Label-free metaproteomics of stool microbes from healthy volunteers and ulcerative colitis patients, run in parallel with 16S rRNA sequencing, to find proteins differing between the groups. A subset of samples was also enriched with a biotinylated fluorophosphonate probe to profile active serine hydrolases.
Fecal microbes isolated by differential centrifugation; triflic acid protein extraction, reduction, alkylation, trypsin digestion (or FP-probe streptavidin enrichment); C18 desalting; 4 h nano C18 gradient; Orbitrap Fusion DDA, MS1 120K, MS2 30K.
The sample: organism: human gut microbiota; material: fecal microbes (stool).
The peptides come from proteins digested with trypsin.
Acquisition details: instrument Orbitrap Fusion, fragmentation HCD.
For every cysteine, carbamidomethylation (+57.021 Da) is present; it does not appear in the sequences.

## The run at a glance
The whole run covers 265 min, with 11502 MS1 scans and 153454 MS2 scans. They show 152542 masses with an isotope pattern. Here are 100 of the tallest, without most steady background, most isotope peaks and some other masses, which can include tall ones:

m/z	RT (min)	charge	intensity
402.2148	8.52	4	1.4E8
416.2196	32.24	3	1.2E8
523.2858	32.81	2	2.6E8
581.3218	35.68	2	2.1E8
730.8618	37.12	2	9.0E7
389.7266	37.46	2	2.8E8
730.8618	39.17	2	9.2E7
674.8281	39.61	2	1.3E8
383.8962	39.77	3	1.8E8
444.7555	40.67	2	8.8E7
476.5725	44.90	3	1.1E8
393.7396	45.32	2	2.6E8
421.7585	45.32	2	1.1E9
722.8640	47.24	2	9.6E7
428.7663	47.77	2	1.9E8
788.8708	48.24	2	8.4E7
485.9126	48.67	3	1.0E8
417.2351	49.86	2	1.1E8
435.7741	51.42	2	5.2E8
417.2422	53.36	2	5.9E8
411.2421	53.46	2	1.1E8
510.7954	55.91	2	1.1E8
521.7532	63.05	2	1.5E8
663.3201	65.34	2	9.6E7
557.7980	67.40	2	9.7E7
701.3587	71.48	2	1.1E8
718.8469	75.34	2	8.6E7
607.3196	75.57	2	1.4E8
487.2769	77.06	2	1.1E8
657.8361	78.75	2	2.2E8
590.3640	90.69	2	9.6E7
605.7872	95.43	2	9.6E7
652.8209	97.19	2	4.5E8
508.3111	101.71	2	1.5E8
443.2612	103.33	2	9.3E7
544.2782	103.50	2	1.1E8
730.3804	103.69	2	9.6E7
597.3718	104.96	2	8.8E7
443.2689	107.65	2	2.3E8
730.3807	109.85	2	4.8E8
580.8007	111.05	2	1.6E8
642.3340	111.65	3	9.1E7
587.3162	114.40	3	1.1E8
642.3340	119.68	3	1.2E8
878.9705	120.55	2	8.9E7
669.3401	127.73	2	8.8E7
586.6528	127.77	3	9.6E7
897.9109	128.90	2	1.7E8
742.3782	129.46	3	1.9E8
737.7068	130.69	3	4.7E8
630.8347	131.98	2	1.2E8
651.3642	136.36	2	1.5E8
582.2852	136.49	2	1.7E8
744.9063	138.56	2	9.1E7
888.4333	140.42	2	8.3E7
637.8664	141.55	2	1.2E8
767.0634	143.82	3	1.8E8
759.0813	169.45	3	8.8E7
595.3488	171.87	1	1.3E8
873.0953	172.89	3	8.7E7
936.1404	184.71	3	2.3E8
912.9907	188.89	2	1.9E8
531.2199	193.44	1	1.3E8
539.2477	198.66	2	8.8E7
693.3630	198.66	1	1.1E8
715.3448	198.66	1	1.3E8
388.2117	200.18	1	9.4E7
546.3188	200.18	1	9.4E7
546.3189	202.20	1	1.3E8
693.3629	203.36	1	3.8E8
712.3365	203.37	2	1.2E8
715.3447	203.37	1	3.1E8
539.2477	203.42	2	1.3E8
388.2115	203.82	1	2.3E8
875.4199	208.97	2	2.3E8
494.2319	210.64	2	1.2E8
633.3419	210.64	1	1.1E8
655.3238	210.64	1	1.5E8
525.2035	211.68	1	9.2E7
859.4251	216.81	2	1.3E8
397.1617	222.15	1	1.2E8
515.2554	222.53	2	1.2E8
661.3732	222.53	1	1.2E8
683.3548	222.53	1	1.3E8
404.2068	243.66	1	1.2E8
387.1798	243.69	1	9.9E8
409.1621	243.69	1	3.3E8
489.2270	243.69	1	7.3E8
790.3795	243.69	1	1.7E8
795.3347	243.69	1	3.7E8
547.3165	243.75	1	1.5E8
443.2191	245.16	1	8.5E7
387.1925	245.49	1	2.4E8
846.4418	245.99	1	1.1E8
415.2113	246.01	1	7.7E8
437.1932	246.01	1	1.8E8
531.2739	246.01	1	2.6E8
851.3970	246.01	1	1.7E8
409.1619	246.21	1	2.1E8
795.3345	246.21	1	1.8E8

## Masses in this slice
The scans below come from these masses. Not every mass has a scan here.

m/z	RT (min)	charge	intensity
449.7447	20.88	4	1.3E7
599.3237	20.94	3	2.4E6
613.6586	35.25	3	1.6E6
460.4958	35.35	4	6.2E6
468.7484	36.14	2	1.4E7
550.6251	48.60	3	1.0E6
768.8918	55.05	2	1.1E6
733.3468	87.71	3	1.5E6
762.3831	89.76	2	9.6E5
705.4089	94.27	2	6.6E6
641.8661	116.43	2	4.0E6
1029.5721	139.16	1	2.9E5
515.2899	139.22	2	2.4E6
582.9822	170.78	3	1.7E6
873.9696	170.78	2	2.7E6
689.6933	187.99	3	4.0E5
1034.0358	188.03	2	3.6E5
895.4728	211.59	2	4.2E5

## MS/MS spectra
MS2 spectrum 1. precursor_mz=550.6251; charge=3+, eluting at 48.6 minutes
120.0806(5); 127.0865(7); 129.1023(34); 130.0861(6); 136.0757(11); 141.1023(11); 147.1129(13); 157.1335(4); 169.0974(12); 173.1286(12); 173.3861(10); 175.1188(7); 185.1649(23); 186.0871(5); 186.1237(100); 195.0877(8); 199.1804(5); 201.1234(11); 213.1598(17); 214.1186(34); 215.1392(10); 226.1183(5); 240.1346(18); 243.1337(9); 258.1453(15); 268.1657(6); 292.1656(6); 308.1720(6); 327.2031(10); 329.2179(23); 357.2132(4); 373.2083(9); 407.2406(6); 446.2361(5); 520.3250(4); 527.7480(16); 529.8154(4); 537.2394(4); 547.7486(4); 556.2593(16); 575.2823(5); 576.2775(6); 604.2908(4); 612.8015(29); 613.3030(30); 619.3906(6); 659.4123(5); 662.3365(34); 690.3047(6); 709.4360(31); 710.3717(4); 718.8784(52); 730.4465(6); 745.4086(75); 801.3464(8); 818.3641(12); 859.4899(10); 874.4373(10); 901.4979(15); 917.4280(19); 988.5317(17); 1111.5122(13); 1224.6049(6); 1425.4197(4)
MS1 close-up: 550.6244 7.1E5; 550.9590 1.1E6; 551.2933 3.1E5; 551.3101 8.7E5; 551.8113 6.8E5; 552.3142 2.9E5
Assigned peaks:
147.1129  y1+
446.2361  y4+
575.2823  y5+
690.3047  y6+
818.3641  y7+
917.4280  y8+
527.7480  y9++
1111.5122  y10+
556.2593  y10++
1224.6049  y11+
612.8015  y11++
662.3365  y12++
718.8784  y13++
214.1186  b2+
327.2031  b3+
129.1023  y1-H2O+
130.0861  y1-NH3+
258.1453  y2-NH3+
547.7486  y10-NH3++
604.2908  y11-NH3++
710.3717  y13-NH3++
186.1237  a2+
185.1649  internal-VI-CO
186.0871  internal-GQ
195.0877  internal-GH
213.1598  internal-VI
308.1720  internal-LGH
407.2406  internal-VLGH
613.3030  y11++ isotope
Sequence: NVIVLGHVQDENGQK - 0.99

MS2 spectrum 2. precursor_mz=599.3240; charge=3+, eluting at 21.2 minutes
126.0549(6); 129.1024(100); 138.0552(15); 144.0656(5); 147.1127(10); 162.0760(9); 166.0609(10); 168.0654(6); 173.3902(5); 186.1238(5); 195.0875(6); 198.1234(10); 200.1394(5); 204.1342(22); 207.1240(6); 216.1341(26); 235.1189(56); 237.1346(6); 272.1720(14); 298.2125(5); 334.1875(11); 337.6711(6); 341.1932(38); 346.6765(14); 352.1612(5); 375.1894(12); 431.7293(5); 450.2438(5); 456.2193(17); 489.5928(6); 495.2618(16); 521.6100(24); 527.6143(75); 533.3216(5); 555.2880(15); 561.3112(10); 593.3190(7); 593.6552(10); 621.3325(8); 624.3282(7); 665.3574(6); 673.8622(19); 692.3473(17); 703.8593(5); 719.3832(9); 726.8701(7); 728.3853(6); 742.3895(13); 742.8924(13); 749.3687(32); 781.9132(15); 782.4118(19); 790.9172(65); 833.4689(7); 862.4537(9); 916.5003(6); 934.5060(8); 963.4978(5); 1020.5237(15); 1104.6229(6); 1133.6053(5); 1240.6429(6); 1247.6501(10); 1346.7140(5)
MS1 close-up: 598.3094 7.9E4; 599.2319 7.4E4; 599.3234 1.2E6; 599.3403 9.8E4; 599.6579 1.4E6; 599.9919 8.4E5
Assigned peaks:
147.1127  y1+
204.1342  y2+
341.1932  y3+
456.2193  y4+
555.2880  y5+
692.3473  y6+
346.6765  y6++
749.3687  y7+
375.1894  y7++
862.4537  y8+
431.7293  y8++
963.4978  y9+
1020.5237  y10+
1133.6053  y11+
1247.6501  y12+
624.3282  y12++
1346.7140  y13+
673.8622  y13++
742.3895  y14++
495.2618  y14+++
790.9172  y15++
527.6143  y15+++
216.1341  b2+
450.2438  b4+
833.4689  b8+
934.5060  b9+
1104.6229  b11+
728.3853  b14++
129.1024  y1-H2O+
186.1238  y2-H2O+
337.6711  y6-H2O++
781.9132  y15-H2O++
782.4118  y15-NH3++
198.1234  b2-H2O+
916.5003  b9-H2O+
719.3832  b14-H2O++
593.3190  precursor-H2O+++
195.0875  internal-GH
207.1240  internal-PH-CO
235.1189  internal-PH
237.1346  internal-HV
334.1875  internal-PHV
352.1612  internal-HVD
561.3112  internal-PHVNI
593.6552  precursor-H2O+++ isotope
742.8924  y14++ isotope
Sequence: SKPHVNIGTIGHVDHGK - 0.99

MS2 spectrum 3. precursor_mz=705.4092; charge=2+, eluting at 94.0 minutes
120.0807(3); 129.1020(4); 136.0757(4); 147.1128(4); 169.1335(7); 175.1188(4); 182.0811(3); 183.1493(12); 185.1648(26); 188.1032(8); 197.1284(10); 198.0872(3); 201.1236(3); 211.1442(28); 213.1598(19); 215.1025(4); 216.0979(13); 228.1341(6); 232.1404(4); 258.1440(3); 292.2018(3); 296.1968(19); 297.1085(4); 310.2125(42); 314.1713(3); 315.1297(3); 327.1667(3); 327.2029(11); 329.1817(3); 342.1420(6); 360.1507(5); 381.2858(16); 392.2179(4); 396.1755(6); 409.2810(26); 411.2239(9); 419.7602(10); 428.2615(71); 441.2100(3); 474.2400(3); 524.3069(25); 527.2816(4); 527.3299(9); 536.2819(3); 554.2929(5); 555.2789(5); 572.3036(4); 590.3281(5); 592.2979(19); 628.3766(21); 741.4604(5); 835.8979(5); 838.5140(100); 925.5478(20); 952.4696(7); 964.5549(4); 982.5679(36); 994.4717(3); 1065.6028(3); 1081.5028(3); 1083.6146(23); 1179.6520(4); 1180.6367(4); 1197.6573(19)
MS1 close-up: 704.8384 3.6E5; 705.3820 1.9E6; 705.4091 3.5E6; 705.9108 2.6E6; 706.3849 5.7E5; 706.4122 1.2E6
Assigned peaks:
175.1188  y1+
232.1404  y2+
428.2615  y4+
527.3299  y5+
628.3766  y6+
741.4604  y7+
838.5140  y8+
419.7602  y8++
925.5478  y9+
1083.6146  y11+
1197.6573  y12+
213.1598  b2+
327.2029  b3+
572.3036  b6+
1065.6028  y11-H2O+
1179.6520  y12-H2O+
1180.6367  y12-NH3+
590.3281  y12-H2O++
411.2239  b4-NH3+
554.2929  b6-H2O+
555.2789  b6-NH3+
964.5549  b10-H2O+
185.1648  a2+
169.1335  internal-VP-CO
183.1493  internal-PI-CO
188.1032  internal-NT-CO
197.1284  internal-VP
198.0872  internal-NT-H2O
201.1236  internal-TV
211.1442  internal-PI
216.0979  internal-NT
228.1341  internal-LN
296.1968  internal-VPV
329.1817  internal-LNT
360.1507  internal-NTGS
Sequence: VLNTGSPITVPVGR - 0.99

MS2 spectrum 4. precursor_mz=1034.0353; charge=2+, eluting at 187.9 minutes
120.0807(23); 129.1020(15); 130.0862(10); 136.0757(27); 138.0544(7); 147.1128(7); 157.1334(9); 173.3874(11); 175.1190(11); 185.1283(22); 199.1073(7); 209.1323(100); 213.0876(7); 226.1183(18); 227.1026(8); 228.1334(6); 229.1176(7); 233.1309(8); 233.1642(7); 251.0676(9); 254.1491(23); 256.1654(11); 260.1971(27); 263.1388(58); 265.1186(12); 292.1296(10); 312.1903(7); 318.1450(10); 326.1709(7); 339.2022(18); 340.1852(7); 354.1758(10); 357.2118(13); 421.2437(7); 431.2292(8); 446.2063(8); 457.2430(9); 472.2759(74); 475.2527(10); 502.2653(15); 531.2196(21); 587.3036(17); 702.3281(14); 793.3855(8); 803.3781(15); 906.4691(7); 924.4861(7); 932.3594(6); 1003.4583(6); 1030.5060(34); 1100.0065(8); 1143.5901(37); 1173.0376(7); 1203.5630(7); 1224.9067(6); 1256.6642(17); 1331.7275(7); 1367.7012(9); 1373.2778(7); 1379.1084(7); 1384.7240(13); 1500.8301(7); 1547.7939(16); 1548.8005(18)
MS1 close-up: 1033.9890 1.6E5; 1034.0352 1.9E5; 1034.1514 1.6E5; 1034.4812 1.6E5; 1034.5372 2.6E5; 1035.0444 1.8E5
Assigned peaks:
147.1128  y1+
260.1971  y2+
472.2759  y4+
587.3036  y5+
702.3281  y6+
803.3781  y7+
1030.5060  y9+
1143.5901  y10+
1256.6642  y11+
1384.7240  y12+
1547.7939  y13+
185.1283  b2+
256.1654  b3+
357.2118  b4+
924.4861  b8+
129.1020  y1-H2O+
130.0862  y1-NH3+
1367.7012  y12-NH3+
339.2022  b4-H2O+
502.2653  b5-H2O+
793.3855  b7-H2O+
157.1334  a2+
213.0876  internal-DP
228.1334  internal-IN
229.1176  internal-DL
265.1186  internal-TY
292.1296  internal-YQ
326.1709  internal-PDL
136.0757  Imm-Y
1548.8005  y13+ isotope
Sequence: ALATYYQLINLTDDPDLK - 0.99

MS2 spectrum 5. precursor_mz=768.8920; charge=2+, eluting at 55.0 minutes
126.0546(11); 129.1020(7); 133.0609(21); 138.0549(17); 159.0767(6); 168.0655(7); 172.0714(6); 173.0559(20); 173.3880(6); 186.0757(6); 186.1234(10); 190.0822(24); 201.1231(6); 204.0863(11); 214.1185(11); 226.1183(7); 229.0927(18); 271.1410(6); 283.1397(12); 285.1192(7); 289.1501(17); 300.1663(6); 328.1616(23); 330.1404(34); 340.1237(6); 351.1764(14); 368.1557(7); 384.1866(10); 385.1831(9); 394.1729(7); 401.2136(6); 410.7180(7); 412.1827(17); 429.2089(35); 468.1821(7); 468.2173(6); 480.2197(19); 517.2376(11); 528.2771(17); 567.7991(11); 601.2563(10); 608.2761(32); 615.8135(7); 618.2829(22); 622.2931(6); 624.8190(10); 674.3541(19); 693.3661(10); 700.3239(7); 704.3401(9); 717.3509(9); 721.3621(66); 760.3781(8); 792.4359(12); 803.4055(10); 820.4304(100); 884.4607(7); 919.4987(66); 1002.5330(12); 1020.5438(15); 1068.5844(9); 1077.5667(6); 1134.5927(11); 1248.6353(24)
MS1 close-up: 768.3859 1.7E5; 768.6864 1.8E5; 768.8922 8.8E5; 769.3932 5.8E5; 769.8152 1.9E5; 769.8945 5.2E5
Assigned peaks:
133.0609  y1+
190.0822  y2+
289.1501  y3+
517.2376  y6+
618.2829  y7+
717.3509  y8+
214.1185  b2+
351.1764  b3+
480.2197  b4+
608.2761  b5+
721.3621  b6+
820.4304  b7+
410.7180  b7++
919.4987  b8+
1020.5438  b9+
1077.5667  b10+
1134.5927  b11+
567.7991  b11++
1248.6353  b12+
624.8190  b12++
674.3541  b13++
172.0714  y2-H2O+
173.0559  y2-NH3+
271.1410  y3-H2O+
385.1831  y4-H2O+
601.2563  y7-NH3+
700.3239  y8-NH3+
704.3401  b6-NH3+
803.4055  b7-NH3+
1002.5330  b9-H2O+
615.8135  b12-H2O++
186.1234  a2+
693.3661  a6+
792.4359  a7+
760.3781  precursor-NH3++
159.0767  internal-TG
201.1231  internal-VT
229.0927  internal-GGN
328.1616  internal-GGNV
330.1404  internal-TGGN
Sequence: VNHEQLVVTGGNVGN - 0.99

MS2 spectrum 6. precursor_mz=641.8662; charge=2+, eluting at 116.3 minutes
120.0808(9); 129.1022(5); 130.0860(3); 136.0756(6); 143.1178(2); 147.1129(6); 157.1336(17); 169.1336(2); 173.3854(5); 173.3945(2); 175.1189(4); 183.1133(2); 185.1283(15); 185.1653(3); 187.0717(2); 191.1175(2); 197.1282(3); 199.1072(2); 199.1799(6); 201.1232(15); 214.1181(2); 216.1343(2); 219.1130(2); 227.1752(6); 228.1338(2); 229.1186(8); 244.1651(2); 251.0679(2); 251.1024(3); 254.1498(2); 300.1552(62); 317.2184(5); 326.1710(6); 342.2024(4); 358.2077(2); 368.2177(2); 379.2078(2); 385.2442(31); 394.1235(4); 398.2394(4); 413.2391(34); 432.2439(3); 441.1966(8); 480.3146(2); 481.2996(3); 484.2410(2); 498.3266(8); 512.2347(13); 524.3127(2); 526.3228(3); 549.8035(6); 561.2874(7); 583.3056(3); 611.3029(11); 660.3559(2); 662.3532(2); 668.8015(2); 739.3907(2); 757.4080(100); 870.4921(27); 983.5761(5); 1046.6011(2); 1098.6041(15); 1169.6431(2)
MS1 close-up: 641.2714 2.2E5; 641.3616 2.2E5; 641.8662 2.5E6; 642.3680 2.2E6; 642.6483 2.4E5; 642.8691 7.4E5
Assigned peaks:
147.1129  y1+
317.2184  y3+
432.2439  y4+
561.2874  y5+
660.3559  y6+
757.4080  y7+
379.2078  y7++
870.4921  y8+
983.5761  y9+
1098.6041  y10+
549.8035  y10++
1169.6431  y11+
185.1283  b2+
300.1552  b3+
413.2391  b4+
526.3228  b5+
129.1022  y1-H2O+
130.0860  y1-NH3+
739.3907  y7-H2O+
157.1336  a2+
385.2442  a4+
498.3266  a5+
169.1336  internal-PV-CO
187.0717  internal-AN(deam)
197.1282  internal-PV
199.1799  internal-II-CO
201.1232  internal-N(deam)I-CO
227.1752  internal-II
229.1186  internal-N(deam)I
326.1710  internal-PVE
342.2024  internal-N(deam)II
441.1966  internal-PVED
512.2347  internal-PVEDA
611.3029  internal-PVEDAV
Sequence: IAN(deam)IIPVEDAVK - 0.99

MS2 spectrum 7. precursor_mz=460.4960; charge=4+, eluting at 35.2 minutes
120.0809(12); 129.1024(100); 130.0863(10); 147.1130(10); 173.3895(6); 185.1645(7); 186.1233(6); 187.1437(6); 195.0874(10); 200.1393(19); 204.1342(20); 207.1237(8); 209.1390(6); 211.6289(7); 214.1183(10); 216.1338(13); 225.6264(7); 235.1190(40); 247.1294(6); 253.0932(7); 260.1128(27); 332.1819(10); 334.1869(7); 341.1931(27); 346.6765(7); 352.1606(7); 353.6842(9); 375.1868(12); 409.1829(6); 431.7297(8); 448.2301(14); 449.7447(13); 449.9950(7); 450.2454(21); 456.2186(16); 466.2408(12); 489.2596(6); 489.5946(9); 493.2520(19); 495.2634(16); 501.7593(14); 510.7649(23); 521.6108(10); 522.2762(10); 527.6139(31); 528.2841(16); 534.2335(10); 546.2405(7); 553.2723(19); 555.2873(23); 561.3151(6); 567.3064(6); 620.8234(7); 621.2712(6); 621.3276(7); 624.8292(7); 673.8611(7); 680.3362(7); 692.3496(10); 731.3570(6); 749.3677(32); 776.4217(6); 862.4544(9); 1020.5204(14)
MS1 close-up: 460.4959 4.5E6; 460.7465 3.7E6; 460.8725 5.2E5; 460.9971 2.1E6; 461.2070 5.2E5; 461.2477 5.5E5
Compared with scan 2, the neutral mass is about 43.00 Da heavier. Recurring here: scan 2's y7+, y7++, y8+, y8++, y10+, y13++, y14+++ and y15+++. Moved by the same mass: scan 2's b4+ to 493.2520.
Assigned peaks:
147.1130  y1+
204.1342  y2+
341.1931  y3+
456.2186  y4+
555.2873  y5+
692.3496  y6+
346.6765  y6++
749.3677  y7+
375.1868  y7++
862.4544  y8+
431.7297  y8++
1020.5204  y10+
510.7649  y10++
567.3064  y11++
673.8611  y13++
495.2634  y14+++
527.6139  y15+++
493.2520  b4+
247.1294  b4++
353.6842  b6++
489.2596  b9++
129.1024  y1-H2O+
130.0863  y1-NH3+
186.1233  y2-H2O+
731.3570  y7-H2O+
501.7593  y10-H2O++
334.1869  internal-PHV
352.1606  internal-HVD
409.1829  internal-GHVD
448.2301  internal-PHVN
561.3151  internal-PHVNI
Sequence: (carb)-SKPHVNIGTIGHVDHGK - 0.80

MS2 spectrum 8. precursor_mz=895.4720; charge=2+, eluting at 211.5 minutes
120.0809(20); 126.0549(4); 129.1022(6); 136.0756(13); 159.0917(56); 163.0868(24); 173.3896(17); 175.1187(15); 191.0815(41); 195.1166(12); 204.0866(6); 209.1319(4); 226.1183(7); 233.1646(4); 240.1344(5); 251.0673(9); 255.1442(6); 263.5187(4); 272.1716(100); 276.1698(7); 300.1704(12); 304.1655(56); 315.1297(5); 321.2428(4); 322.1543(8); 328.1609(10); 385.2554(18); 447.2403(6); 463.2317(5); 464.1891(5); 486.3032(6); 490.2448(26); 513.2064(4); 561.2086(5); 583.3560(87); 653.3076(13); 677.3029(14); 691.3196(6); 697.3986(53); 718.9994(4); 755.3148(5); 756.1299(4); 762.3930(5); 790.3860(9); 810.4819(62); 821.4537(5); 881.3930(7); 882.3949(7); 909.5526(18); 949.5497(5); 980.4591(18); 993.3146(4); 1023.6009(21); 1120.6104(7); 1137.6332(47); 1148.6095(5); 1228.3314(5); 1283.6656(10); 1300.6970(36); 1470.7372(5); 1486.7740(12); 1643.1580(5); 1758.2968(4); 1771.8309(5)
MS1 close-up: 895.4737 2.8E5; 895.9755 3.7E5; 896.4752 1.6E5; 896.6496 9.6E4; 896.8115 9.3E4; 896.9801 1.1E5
Assigned peaks:
175.1187  y1+
272.1716  y2+
385.2554  y3+
486.3032  y4+
583.3560  y5+
697.3986  y6+
810.4819  y7+
909.5526  y8+
1023.6009  y9+
1137.6332  y10+
1300.6970  y11+
1486.7740  y12+
191.0815  b1+
304.1655  b2+
490.2448  b3+
653.3076  b4+
881.3930  b6+
980.4591  b7+
255.1442  y2-NH3+
1120.6104  y10-NH3+
1283.6656  y11-NH3+
163.0868  a1+
276.1698  a2+
300.1704  internal-IW
328.1609  internal-NNV
463.2317  internal-IWY
464.1891  internal-WYN
120.0809  Imm-F
136.0756  Imm-Y
159.0917  Imm-W
882.3949  b6+ isotope
Sequence: (carb)-FIWYNNVINPTLPR - 0.90

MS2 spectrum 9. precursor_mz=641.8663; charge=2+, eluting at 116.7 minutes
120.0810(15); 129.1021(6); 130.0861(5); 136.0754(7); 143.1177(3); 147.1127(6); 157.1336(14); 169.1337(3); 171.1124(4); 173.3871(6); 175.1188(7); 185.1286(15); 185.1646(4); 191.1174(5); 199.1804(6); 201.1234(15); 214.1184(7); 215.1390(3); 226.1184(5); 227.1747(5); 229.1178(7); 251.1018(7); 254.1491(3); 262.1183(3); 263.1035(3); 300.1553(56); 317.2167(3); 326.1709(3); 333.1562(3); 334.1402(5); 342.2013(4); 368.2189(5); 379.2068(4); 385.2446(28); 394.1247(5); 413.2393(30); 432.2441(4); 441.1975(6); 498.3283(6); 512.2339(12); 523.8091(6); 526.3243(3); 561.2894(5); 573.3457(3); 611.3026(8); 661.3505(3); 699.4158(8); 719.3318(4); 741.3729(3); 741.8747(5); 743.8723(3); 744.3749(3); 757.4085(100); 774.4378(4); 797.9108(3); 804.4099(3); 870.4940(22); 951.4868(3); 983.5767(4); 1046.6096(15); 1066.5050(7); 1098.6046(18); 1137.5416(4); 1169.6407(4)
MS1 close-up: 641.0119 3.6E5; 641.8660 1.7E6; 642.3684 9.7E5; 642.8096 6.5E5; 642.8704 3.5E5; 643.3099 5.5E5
Same precursor as scan 6 and at about the same time. The peaks in common include that scan's y4+, y5+, y7+, y7++, y8+, y9+, y10+ and y11+.
Assigned peaks:
147.1127  y1+
317.2167  y3+
432.2441  y4+
561.2894  y5+
757.4085  y7+
379.2068  y7++
870.4940  y8+
983.5767  y9+
1098.6046  y10+
1169.6407  y11+
185.1286  b2+
300.1553  b3+
413.2393  b4+
526.3243  b5+
129.1021  y1-H2O+
130.0861  y1-NH3+
157.1336  a2+
385.2446  a4+
498.3283  a5+
143.1177  internal-AV-CO
171.1124  internal-AV
199.1804  internal-II-CO
201.1234  internal-N(deam)I-CO
227.1747  internal-II
229.1178  internal-N(deam)I
326.1709  internal-PVE
342.2013  internal-N(deam)II
441.1975  internal-PVED
512.2339  internal-PVEDA
611.3026  internal-PVEDAV
Sequence: IAN(deam)IIPVEDAVK - 0.99

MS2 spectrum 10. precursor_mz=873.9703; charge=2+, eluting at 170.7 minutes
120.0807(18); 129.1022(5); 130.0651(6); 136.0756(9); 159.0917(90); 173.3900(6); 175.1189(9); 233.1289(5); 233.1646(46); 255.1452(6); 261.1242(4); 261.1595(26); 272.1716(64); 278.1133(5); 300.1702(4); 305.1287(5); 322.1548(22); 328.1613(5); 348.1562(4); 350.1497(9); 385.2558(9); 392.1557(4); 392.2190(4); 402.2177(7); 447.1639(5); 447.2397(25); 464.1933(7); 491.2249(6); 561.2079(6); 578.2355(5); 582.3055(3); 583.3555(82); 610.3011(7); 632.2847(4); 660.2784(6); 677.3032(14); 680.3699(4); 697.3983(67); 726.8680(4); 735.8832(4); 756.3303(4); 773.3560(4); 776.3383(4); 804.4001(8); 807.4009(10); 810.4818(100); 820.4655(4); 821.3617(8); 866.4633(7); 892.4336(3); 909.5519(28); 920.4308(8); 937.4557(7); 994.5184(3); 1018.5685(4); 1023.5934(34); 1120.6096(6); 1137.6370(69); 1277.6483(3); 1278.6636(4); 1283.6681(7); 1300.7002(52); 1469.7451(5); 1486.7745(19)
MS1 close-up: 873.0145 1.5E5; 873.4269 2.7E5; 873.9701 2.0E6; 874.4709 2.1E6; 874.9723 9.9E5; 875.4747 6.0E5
Relative to scan 8, the neutral mass is about 43.00 Da lighter. Recurring here: scan 8's y5+, y6+, y7+, y8+, y9+, y10+, y11+ and y12+. Moved by the same mass: that scan's b2+ to 261.1595, b3+ to 447.2397, b4+ to 610.3011, b7+ to 937.4557.
Assigned peaks:
175.1189  y1+
272.1716  y2+
385.2558  y3+
583.3555  y5+
697.3983  y6+
810.4818  y7+
909.5519  y8+
1023.5934  y9+
1137.6370  y10+
1300.7002  y11+
1486.7745  y12+
261.1595  b2+
447.2397  b3+
610.3011  b4+
937.4557  b7+
255.1452  y2-NH3+
680.3699  y6-NH3+
1120.6096  y10-NH3+
1283.6681  y11-NH3+
1469.7451  y12-NH3+
821.3617  b6-NH3+
920.4308  b7-NH3+
233.1646  a2+
582.3055  a4+
278.1133  internal-YN
300.1702  internal-IW
322.1548  internal-WY-CO
328.1613  internal-NNV
350.1497  internal-WY
392.1557  internal-YNN
464.1933  internal-WYN
491.2249  internal-YNNV
578.2355  internal-WYNN
120.0807  Imm-F
136.0756  Imm-Y
159.0917  Imm-W
Sequence: FIWYNNVINPTLPR - 0.99
Probable co-eluting peptide: VVHGEDAVPYSWPWQVSLQYEK (3+, m/z 873.09): b8+ 807.4009, y7+ 866.4633, y8+ 994.5184, y10+ 1277.6483

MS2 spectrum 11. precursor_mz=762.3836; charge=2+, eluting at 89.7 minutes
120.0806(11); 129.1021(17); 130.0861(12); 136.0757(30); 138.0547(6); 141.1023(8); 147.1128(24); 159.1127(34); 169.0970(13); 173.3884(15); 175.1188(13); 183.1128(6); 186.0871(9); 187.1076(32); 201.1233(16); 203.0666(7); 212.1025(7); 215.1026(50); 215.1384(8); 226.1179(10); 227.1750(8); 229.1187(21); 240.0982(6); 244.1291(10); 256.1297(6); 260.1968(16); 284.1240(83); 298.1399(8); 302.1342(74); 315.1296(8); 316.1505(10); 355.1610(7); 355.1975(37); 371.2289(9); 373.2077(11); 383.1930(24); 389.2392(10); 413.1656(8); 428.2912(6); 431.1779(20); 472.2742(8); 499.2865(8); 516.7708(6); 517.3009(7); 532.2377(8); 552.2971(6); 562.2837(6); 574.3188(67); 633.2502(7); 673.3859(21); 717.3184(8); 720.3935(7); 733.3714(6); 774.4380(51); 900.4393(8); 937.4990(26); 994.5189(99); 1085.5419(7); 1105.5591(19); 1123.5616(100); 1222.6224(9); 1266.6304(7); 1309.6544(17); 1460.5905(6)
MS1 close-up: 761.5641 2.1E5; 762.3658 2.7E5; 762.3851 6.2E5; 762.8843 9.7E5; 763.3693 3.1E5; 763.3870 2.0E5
Assigned peaks:
147.1128  y1+
260.1968  y2+
389.2392  y3+
517.3009  y4+
574.3188  y5+
673.3859  y6+
774.4380  y7+
937.4990  y8+
994.5189  y9+
1123.5616  y10+
562.2837  y10++
1222.6224  y11+
1309.6544  y12+
215.1026  b2+
302.1342  b3+
129.1021  y1-H2O+
130.0861  y1-NH3+
371.2289  y3-H2O+
499.2865  y4-H2O+
1105.5591  y10-H2O+
284.1240  b3-H2O+
383.1930  b4-H2O+
187.1076  a2+
183.1128  internal-TV-H2O
186.0871  internal-GQ
201.1233  internal-TV
203.0666  internal-DS
229.1187  internal-VE
298.1399  internal-SVE-H2O
315.1296  internal-GQE
316.1505  internal-SVE
431.1779  internal-DSVE
136.0757  Imm-Y
Sequence: VDSVEGYTVGQEIK - 0.99

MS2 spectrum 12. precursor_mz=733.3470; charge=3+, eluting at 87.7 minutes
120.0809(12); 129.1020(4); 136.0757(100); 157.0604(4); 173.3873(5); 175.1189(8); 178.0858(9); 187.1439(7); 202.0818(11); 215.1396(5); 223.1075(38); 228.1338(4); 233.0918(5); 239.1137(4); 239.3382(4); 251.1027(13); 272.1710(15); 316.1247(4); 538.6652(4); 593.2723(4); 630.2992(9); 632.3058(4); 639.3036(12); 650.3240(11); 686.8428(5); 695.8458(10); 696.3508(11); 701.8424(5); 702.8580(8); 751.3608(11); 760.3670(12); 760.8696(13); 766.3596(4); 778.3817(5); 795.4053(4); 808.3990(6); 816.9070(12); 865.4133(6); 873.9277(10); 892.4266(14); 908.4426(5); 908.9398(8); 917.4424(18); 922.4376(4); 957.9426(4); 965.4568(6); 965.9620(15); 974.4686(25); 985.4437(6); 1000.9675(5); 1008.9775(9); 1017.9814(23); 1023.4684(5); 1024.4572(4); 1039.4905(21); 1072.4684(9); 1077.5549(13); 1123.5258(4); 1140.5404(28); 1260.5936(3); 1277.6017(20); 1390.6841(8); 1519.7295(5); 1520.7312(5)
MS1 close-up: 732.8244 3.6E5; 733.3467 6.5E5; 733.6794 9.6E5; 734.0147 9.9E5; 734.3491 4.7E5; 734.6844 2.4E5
Assigned peaks:
175.1189  y1+
272.1710  y2+
650.3240  y5+
778.3817  y6+
892.4266  y7+
1039.4905  y8+
1140.5404  y9+
1277.6017  y10+
639.3036  y10++
1390.6841  y11+
695.8458  y11++
1519.7295  y12+
760.3670  y12++
816.9070  y13++
873.9277  y14++
917.4424  y15++
974.4686  y16++
1017.9814  y17++
251.1027  b2+
630.2992  y10-H2O++
686.8428  y11-H2O++
751.3608  y12-H2O++
808.3990  y13-NH3++
865.4133  y14-NH3++
908.4426  y15-H2O++
908.9398  y15-NH3++
965.4568  y16-H2O++
965.9620  y16-NH3++
1008.9775  y17-H2O++
233.0918  b2-H2O+
223.1075  a2+
202.0818  internal-SN
228.1338  internal-NI
239.1137  internal-HT
316.1247  internal-NSN
120.0809  Imm-F
136.0757  Imm-Y
696.3508  y11++ isotope
760.8696  y12++ isotope
1520.7312  y12+ isotope
Sequence: YSNSNIEIHTFNQSQYPR - 0.99

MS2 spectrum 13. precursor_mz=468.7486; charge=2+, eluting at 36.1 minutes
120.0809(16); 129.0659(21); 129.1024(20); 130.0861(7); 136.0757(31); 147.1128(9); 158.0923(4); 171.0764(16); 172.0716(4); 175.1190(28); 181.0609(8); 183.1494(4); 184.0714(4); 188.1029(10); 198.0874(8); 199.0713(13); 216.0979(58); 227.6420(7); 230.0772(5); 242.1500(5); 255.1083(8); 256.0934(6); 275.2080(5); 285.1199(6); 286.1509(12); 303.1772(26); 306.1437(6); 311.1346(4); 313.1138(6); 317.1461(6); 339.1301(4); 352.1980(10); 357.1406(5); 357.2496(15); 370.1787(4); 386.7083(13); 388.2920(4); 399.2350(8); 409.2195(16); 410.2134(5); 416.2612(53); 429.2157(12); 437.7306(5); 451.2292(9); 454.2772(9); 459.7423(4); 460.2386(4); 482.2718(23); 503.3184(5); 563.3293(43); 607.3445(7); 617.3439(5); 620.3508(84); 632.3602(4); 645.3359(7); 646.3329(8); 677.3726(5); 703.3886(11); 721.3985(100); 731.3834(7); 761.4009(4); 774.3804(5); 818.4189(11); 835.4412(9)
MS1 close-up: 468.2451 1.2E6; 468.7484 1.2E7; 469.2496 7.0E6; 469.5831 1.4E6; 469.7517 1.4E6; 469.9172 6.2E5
Assigned peaks:
175.1190  y1+
303.1772  y2+
416.2612  y3+
563.3293  y4+
620.3508  y5+
721.3985  y6+
835.4412  y7+
216.0979  b2+
317.1461  b3+
158.0923  y1-NH3+
286.1509  y2-NH3+
399.2350  y3-NH3+
703.3886  y6-H2O+
352.1980  y6-H2O++
818.4189  y7-NH3+
409.2195  y7-H2O++
198.0874  b2-H2O+
199.0713  b2-NH3+
357.1406  b4-NH3+
188.1029  a2+
459.7423  precursor-H2O++
460.2386  precursor-NH3++
242.1500  internal-LQ
306.1437  internal-TGF
120.0809  Imm-F
Sequence: TNTGFLQR - 0.99
Probable co-eluting peptide: DRPIYEEDLKK (3+, m/z 469.25): y1+ 147.1128, y2+ 275.2080, y3+ 388.2920, b4+ 482.2718, y4+ 503.3184, y5+ 632.3602, b5+ 645.3359, y6+ 761.4009, b6+ 774.3804

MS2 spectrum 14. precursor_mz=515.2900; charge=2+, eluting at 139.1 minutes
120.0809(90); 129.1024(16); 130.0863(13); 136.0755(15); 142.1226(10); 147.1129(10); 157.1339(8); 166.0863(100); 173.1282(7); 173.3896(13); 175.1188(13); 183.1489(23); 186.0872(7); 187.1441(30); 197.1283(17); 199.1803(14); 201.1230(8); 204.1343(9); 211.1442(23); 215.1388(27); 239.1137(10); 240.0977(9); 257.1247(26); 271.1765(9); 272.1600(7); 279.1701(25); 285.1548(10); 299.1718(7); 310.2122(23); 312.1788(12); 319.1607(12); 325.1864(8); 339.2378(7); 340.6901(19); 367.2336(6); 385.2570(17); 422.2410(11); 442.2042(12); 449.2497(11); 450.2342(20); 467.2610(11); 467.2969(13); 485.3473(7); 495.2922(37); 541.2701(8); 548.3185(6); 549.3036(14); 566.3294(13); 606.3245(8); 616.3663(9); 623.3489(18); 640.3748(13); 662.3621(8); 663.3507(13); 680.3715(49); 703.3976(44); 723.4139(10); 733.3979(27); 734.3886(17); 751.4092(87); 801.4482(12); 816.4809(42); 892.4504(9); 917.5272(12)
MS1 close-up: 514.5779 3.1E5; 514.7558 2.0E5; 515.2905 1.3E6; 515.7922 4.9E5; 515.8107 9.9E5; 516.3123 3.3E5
Assigned peaks:
166.0863  y1+
279.1701  y2+
257.1247  b2+
467.2610  b4+
566.3294  b5+
623.3489  b6+
680.3715  b7+
751.4092  b8+
239.1137  b2-H2O+
240.0977  b2-NH3+
449.2497  b4-H2O+
450.2342  b4-NH3+
548.3185  b5-H2O+
549.3036  b5-NH3+
606.3245  b6-NH3+
662.3621  b7-H2O+
663.3507  b7-NH3+
733.3979  b8-H2O+
734.3886  b8-NH3+
723.4139  a8+
183.1489  internal-PI-CO
186.0872  internal-GGA
211.1442  internal-PI
285.1548  internal-VGGA
299.1718  internal-GGAI
310.2122  internal-PIV
367.2336  internal-PIVG
495.2922  internal-PIVGGA
120.0809  Imm-F
Sequence: QQPIVGGAIF - 0.99

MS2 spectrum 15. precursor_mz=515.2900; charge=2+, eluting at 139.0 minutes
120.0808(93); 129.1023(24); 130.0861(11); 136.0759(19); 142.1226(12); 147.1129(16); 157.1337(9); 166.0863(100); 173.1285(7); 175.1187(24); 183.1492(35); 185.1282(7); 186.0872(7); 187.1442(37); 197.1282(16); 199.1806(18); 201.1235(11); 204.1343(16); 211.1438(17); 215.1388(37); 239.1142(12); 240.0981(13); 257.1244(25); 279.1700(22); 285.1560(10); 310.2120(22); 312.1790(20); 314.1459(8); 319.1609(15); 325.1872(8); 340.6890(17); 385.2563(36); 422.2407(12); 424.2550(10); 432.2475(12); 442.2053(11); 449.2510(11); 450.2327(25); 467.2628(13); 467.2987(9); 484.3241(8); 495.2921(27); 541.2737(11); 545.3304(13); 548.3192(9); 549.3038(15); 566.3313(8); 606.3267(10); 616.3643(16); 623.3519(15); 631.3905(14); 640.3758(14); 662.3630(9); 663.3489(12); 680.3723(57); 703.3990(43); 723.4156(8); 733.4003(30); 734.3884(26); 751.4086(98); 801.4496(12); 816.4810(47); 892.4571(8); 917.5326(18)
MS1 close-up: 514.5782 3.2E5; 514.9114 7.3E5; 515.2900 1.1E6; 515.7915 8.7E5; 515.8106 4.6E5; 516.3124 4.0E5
The same precursor as scan 14 and at about the same time. Shared peaks include scan 14's b2+, b4+, b5+, b6+, b7+, b8+, y1+ and y2+.
Assigned peaks:
166.0863  y1+
279.1700  y2+
257.1244  b2+
467.2628  b4+
566.3313  b5+
623.3519  b6+
680.3723  b7+
751.4086  b8+
239.1142  b2-H2O+
240.0981  b2-NH3+
449.2510  b4-H2O+
450.2327  b4-NH3+
548.3192  b5-H2O+
549.3038  b5-NH3+
606.3267  b6-NH3+
662.3630  b7-H2O+
663.3489  b7-NH3+
733.4003  b8-H2O+
734.3884  b8-NH3+
723.4156  a8+
157.1337  internal-AI-CO
183.1492  internal-PI-CO
185.1282  internal-AI
186.0872  internal-GGA
211.1438  internal-PI
285.1560  internal-VGGA
310.2120  internal-PIV
424.2550  internal-PIVGG
495.2921  internal-PIVGGA
120.0808  Imm-F
Sequence: QQPIVGGAIF - 0.99

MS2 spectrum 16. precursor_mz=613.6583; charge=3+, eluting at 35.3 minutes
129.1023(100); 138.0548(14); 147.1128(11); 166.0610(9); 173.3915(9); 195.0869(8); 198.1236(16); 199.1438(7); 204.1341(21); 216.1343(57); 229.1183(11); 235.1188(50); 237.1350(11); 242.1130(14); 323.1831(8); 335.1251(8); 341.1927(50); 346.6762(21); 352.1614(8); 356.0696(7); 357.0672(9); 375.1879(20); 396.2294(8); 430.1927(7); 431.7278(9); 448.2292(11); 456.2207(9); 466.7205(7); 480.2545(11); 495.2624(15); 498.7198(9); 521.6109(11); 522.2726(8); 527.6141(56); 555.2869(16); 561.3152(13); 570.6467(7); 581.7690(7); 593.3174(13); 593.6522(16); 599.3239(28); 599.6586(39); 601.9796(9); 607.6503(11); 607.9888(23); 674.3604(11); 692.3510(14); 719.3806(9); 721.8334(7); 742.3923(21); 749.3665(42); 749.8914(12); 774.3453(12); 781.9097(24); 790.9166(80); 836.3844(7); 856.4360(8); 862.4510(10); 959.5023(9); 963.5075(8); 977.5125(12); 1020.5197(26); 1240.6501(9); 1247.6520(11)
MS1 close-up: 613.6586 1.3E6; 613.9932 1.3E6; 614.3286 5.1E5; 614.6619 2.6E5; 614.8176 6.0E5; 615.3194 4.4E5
Compared with scan 2, this peptide measures about 43.00 Da heavier. Recurring here: that scan's y8++, y9+, y10+, y12+, y14++, y14+++, y15++ and y15+++. Shifted by that mass, divided by the ion's charge: scan 2's b9+ to 977.5125, b14++ to 749.8914.
Assigned peaks:
147.1128  y1+
204.1341  y2+
341.1927  y3+
456.2207  y4+
555.2869  y5+
692.3510  y6+
346.6762  y6++
749.3665  y7+
375.1879  y7++
862.4510  y8+
431.7278  y8++
963.5075  y9+
1020.5197  y10+
1247.6520  y12+
742.3923  y14++
495.2624  y14+++
790.9166  y15++
527.6141  y15+++
977.5125  b9+
749.8914  b14++
129.1023  y1-H2O+
323.1831  y3-H2O+
781.9097  y15-H2O++
242.1130  b2-NH3+
959.5023  b9-H2O+
480.2545  b9-H2O++
607.6503  precursor-H2O+++
607.9888  precursor-NH3+++
195.0869  internal-GH
235.1188  internal-PH
237.1350  internal-HV
352.1614  internal-HVD
448.2292  internal-PHVN
561.3152  internal-PHVNI
Sequence: (carb)-SKPHVNIGTIGHVDHGK - 0.75

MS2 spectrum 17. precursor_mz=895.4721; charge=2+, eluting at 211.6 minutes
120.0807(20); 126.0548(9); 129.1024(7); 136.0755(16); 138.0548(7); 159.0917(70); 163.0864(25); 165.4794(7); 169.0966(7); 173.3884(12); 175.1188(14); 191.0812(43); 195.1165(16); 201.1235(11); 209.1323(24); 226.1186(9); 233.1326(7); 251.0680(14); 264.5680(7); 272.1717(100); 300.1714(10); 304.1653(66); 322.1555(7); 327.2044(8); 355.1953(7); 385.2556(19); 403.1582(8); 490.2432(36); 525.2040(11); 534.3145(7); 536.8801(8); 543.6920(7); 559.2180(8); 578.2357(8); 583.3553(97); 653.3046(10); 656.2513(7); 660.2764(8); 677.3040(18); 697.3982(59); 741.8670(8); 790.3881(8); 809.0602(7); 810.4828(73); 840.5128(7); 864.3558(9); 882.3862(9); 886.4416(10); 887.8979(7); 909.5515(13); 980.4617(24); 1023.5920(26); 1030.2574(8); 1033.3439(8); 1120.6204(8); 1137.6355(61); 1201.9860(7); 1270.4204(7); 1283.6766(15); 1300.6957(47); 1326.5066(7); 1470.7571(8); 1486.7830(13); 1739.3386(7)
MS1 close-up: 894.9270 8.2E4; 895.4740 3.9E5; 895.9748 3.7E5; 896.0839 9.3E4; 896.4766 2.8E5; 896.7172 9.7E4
Same precursor as scan 8 and at about the same time. The peaks in common include that scan's y5+, y6+, y7+, y8+, y9+, y10+, y11+ and y12+.
Assigned peaks:
175.1188  y1+
272.1717  y2+
385.2556  y3+
583.3553  y5+
697.3982  y6+
810.4828  y7+
909.5515  y8+
1023.5920  y9+
1137.6355  y10+
1300.6957  y11+
1486.7830  y12+
191.0812  b1+
304.1653  b2+
490.2432  b3+
653.3046  b4+
980.4617  b7+
1283.6766  y11-NH3+
163.0864  a1+
300.1714  internal-IW
327.2044  internal-NVI
578.2357  internal-WYNN
120.0807  Imm-F
136.0755  Imm-Y
159.0917  Imm-W
Sequence: (carb)-FIWYNNVINPTLPR - 0.90

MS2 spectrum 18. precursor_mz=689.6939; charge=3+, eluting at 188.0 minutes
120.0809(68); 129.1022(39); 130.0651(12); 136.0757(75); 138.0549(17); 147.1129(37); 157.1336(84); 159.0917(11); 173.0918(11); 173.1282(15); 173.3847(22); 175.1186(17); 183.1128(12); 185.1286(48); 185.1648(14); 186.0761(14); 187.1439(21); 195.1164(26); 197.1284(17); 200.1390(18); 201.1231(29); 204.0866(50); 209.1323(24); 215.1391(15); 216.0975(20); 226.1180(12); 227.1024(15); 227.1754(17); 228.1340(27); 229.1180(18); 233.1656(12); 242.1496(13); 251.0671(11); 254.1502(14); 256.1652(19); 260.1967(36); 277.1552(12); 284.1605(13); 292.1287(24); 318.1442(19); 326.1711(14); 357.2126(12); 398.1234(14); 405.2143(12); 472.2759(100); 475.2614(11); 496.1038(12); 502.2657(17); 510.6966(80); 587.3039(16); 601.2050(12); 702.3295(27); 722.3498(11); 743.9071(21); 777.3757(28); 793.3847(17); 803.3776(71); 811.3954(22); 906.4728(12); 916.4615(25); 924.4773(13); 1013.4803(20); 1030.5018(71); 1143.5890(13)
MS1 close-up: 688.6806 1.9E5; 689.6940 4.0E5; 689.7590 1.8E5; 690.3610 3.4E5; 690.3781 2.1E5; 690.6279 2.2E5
The same neutral mass as scan 4, in a different charge state and at about the same time. Recurring here: that scan's y1+, y2+, y4+, y5+, y6+, y7+, y9+ and y10+.
Assigned peaks:
147.1129  y1+
260.1967  y2+
472.2759  y4+
587.3039  y5+
702.3295  y6+
803.3776  y7+
916.4615  y8+
1030.5018  y9+
1143.5890  y10+
185.1286  b2+
256.1652  b3+
357.2126  b4+
811.3954  b7+
924.4773  b8+
129.1022  y1-H2O+
1013.4803  y9-NH3+
502.2657  b5-H2O+
793.3847  b7-H2O+
157.1336  a2+
173.0918  internal-AT
187.1439  internal-LT-CO
197.1284  internal-LT-H2O
200.1390  internal-IN-CO
201.1231  internal-DL-CO
215.1391  internal-LT
227.1754  internal-LI
228.1340  internal-IN
229.1180  internal-DL
242.1496  internal-QL
292.1287  internal-YQ
326.1711  internal-PDL
405.2143  internal-YQL
136.0757  Imm-Y
Sequence: ALATYYQLINLTDDPDLK - 0.99

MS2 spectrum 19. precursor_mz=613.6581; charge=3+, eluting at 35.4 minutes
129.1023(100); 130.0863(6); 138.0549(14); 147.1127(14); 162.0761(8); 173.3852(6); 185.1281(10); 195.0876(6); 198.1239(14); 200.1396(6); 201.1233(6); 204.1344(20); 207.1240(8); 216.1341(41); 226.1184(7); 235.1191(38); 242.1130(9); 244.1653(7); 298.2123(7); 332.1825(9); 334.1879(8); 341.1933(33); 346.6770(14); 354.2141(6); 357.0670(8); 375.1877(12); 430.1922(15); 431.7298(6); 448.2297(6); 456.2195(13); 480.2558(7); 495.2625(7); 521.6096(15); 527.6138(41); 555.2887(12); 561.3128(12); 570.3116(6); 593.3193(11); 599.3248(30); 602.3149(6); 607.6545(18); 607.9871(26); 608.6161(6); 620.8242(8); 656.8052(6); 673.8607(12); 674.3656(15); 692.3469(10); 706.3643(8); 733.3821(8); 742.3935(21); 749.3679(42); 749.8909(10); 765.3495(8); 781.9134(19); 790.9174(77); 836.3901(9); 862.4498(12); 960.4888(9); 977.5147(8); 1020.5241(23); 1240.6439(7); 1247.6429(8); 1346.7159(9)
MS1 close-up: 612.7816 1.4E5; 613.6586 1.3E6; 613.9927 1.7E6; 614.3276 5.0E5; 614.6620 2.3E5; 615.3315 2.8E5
Relative to scan 2, this peptide measures about 43.00 Da heavier. The peaks in common include that scan's y10+, y12+, y13+, y13++, y14++, y14+++, y15++ and y15+++. Shifted by that mass, divided by the ion's charge: that scan's b9+ to 977.5147, b14++ to 749.8909.
Assigned peaks:
147.1127  y1+
204.1344  y2+
341.1933  y3+
456.2195  y4+
555.2887  y5+
692.3469  y6+
346.6770  y6++
749.3679  y7+
375.1877  y7++
862.4498  y8+
431.7298  y8++
1020.5241  y10+
1247.6429  y12+
1346.7159  y13+
673.8607  y13++
742.3935  y14++
495.2625  y14+++
790.9174  y15++
527.6138  y15+++
570.3116  y16+++
706.3643  b6+
977.5147  b9+
749.8909  b14++
129.1023  y1-H2O+
130.0863  y1-NH3+
733.3821  y14-H2O++
781.9134  y15-H2O++
242.1130  b2-NH3+
960.4888  b9-NH3+
480.2558  b9-H2O++
607.6545  precursor-H2O+++
607.9871  precursor-NH3+++
195.0876  internal-GH
207.1240  internal-PH-CO
235.1191  internal-PH
334.1879  internal-PHV
448.2297  internal-PHVN
561.3128  internal-PHVNI
674.3656  y13++ isotope
Sequence: (carb)-SKPHVNIGTIGHVDHGK - 0.80

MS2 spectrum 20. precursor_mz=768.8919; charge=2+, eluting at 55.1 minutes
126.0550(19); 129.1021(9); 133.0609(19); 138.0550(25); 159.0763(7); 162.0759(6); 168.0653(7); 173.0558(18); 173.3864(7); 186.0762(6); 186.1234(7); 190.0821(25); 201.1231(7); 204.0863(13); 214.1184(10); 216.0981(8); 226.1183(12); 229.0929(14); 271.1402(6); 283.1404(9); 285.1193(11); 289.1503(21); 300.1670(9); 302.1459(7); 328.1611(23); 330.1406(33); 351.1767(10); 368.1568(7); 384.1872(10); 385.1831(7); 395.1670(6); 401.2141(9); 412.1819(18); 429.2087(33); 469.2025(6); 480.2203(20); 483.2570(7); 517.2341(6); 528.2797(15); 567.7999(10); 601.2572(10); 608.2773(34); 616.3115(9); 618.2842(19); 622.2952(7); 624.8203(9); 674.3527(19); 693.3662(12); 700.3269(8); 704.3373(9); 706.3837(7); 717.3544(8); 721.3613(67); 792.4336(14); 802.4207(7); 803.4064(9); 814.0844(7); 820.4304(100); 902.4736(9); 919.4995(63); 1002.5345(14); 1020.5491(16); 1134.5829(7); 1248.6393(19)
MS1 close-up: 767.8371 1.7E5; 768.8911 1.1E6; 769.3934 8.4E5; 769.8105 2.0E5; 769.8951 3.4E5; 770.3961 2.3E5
The same precursor as scan 5 and at about the same time. The peaks in common include that scan's b12++, b13++, y1+, y2+, y3+, y6+, y7+ and y8+.
Assigned peaks:
133.0609  y1+
190.0821  y2+
289.1503  y3+
517.2341  y6+
618.2842  y7+
717.3544  y8+
214.1184  b2+
351.1767  b3+
480.2203  b4+
608.2773  b5+
721.3613  b6+
820.4304  b7+
919.4995  b8+
1020.5491  b9+
1134.5829  b11+
567.7999  b11++
1248.6393  b12+
624.8203  b12++
674.3527  b13++
173.0558  y2-NH3+
271.1402  y3-H2O+
385.1831  y4-H2O+
601.2572  y7-NH3+
700.3269  y8-NH3+
704.3373  b6-NH3+
802.4207  b7-H2O+
803.4064  b7-NH3+
902.4736  b8-NH3+
1002.5345  b9-H2O+
616.3115  b12-NH3++
186.1234  a2+
693.3662  a6+
792.4336  a7+
159.0763  internal-TG
201.1231  internal-VT
216.0981  internal-TGG
229.0929  internal-GGN
328.1611  internal-GGNV
330.1406  internal-TGGN
395.1670  internal-HEQ
Sequence: VNHEQLVVTGGNVGN - 0.99

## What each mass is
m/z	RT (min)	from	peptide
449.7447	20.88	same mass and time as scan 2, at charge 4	SKPHVNIGTIGHVDHGK
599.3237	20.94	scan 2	SKPHVNIGTIGHVDHGK
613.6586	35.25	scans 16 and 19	(carb)-SKPHVNIGTIGHVDHGK (uncertain)
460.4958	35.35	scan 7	(carb)-SKPHVNIGTIGHVDHGK (uncertain)
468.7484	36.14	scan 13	TNTGFLQR
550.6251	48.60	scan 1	NVIVLGHVQDENGQK
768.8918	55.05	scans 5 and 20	VNHEQLVVTGGNVGN
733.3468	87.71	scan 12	YSNSNIEIHTFNQSQYPR
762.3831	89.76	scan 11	VDSVEGYTVGQEIK
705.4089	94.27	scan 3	VLNTGSPITVPVGR
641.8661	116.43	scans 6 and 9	IAN(deam)IIPVEDAVK
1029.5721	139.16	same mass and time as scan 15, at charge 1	QQPIVGGAIF
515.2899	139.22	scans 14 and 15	QQPIVGGAIF
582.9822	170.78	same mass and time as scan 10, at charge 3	FIWYNNVINPTLPR
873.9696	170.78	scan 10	FIWYNNVINPTLPR
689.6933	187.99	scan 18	ALATYYQLINLTDDPDLK
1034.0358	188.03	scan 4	ALATYYQLINLTDDPDLK
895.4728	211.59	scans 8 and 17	(carb)-FIWYNNVINPTLPR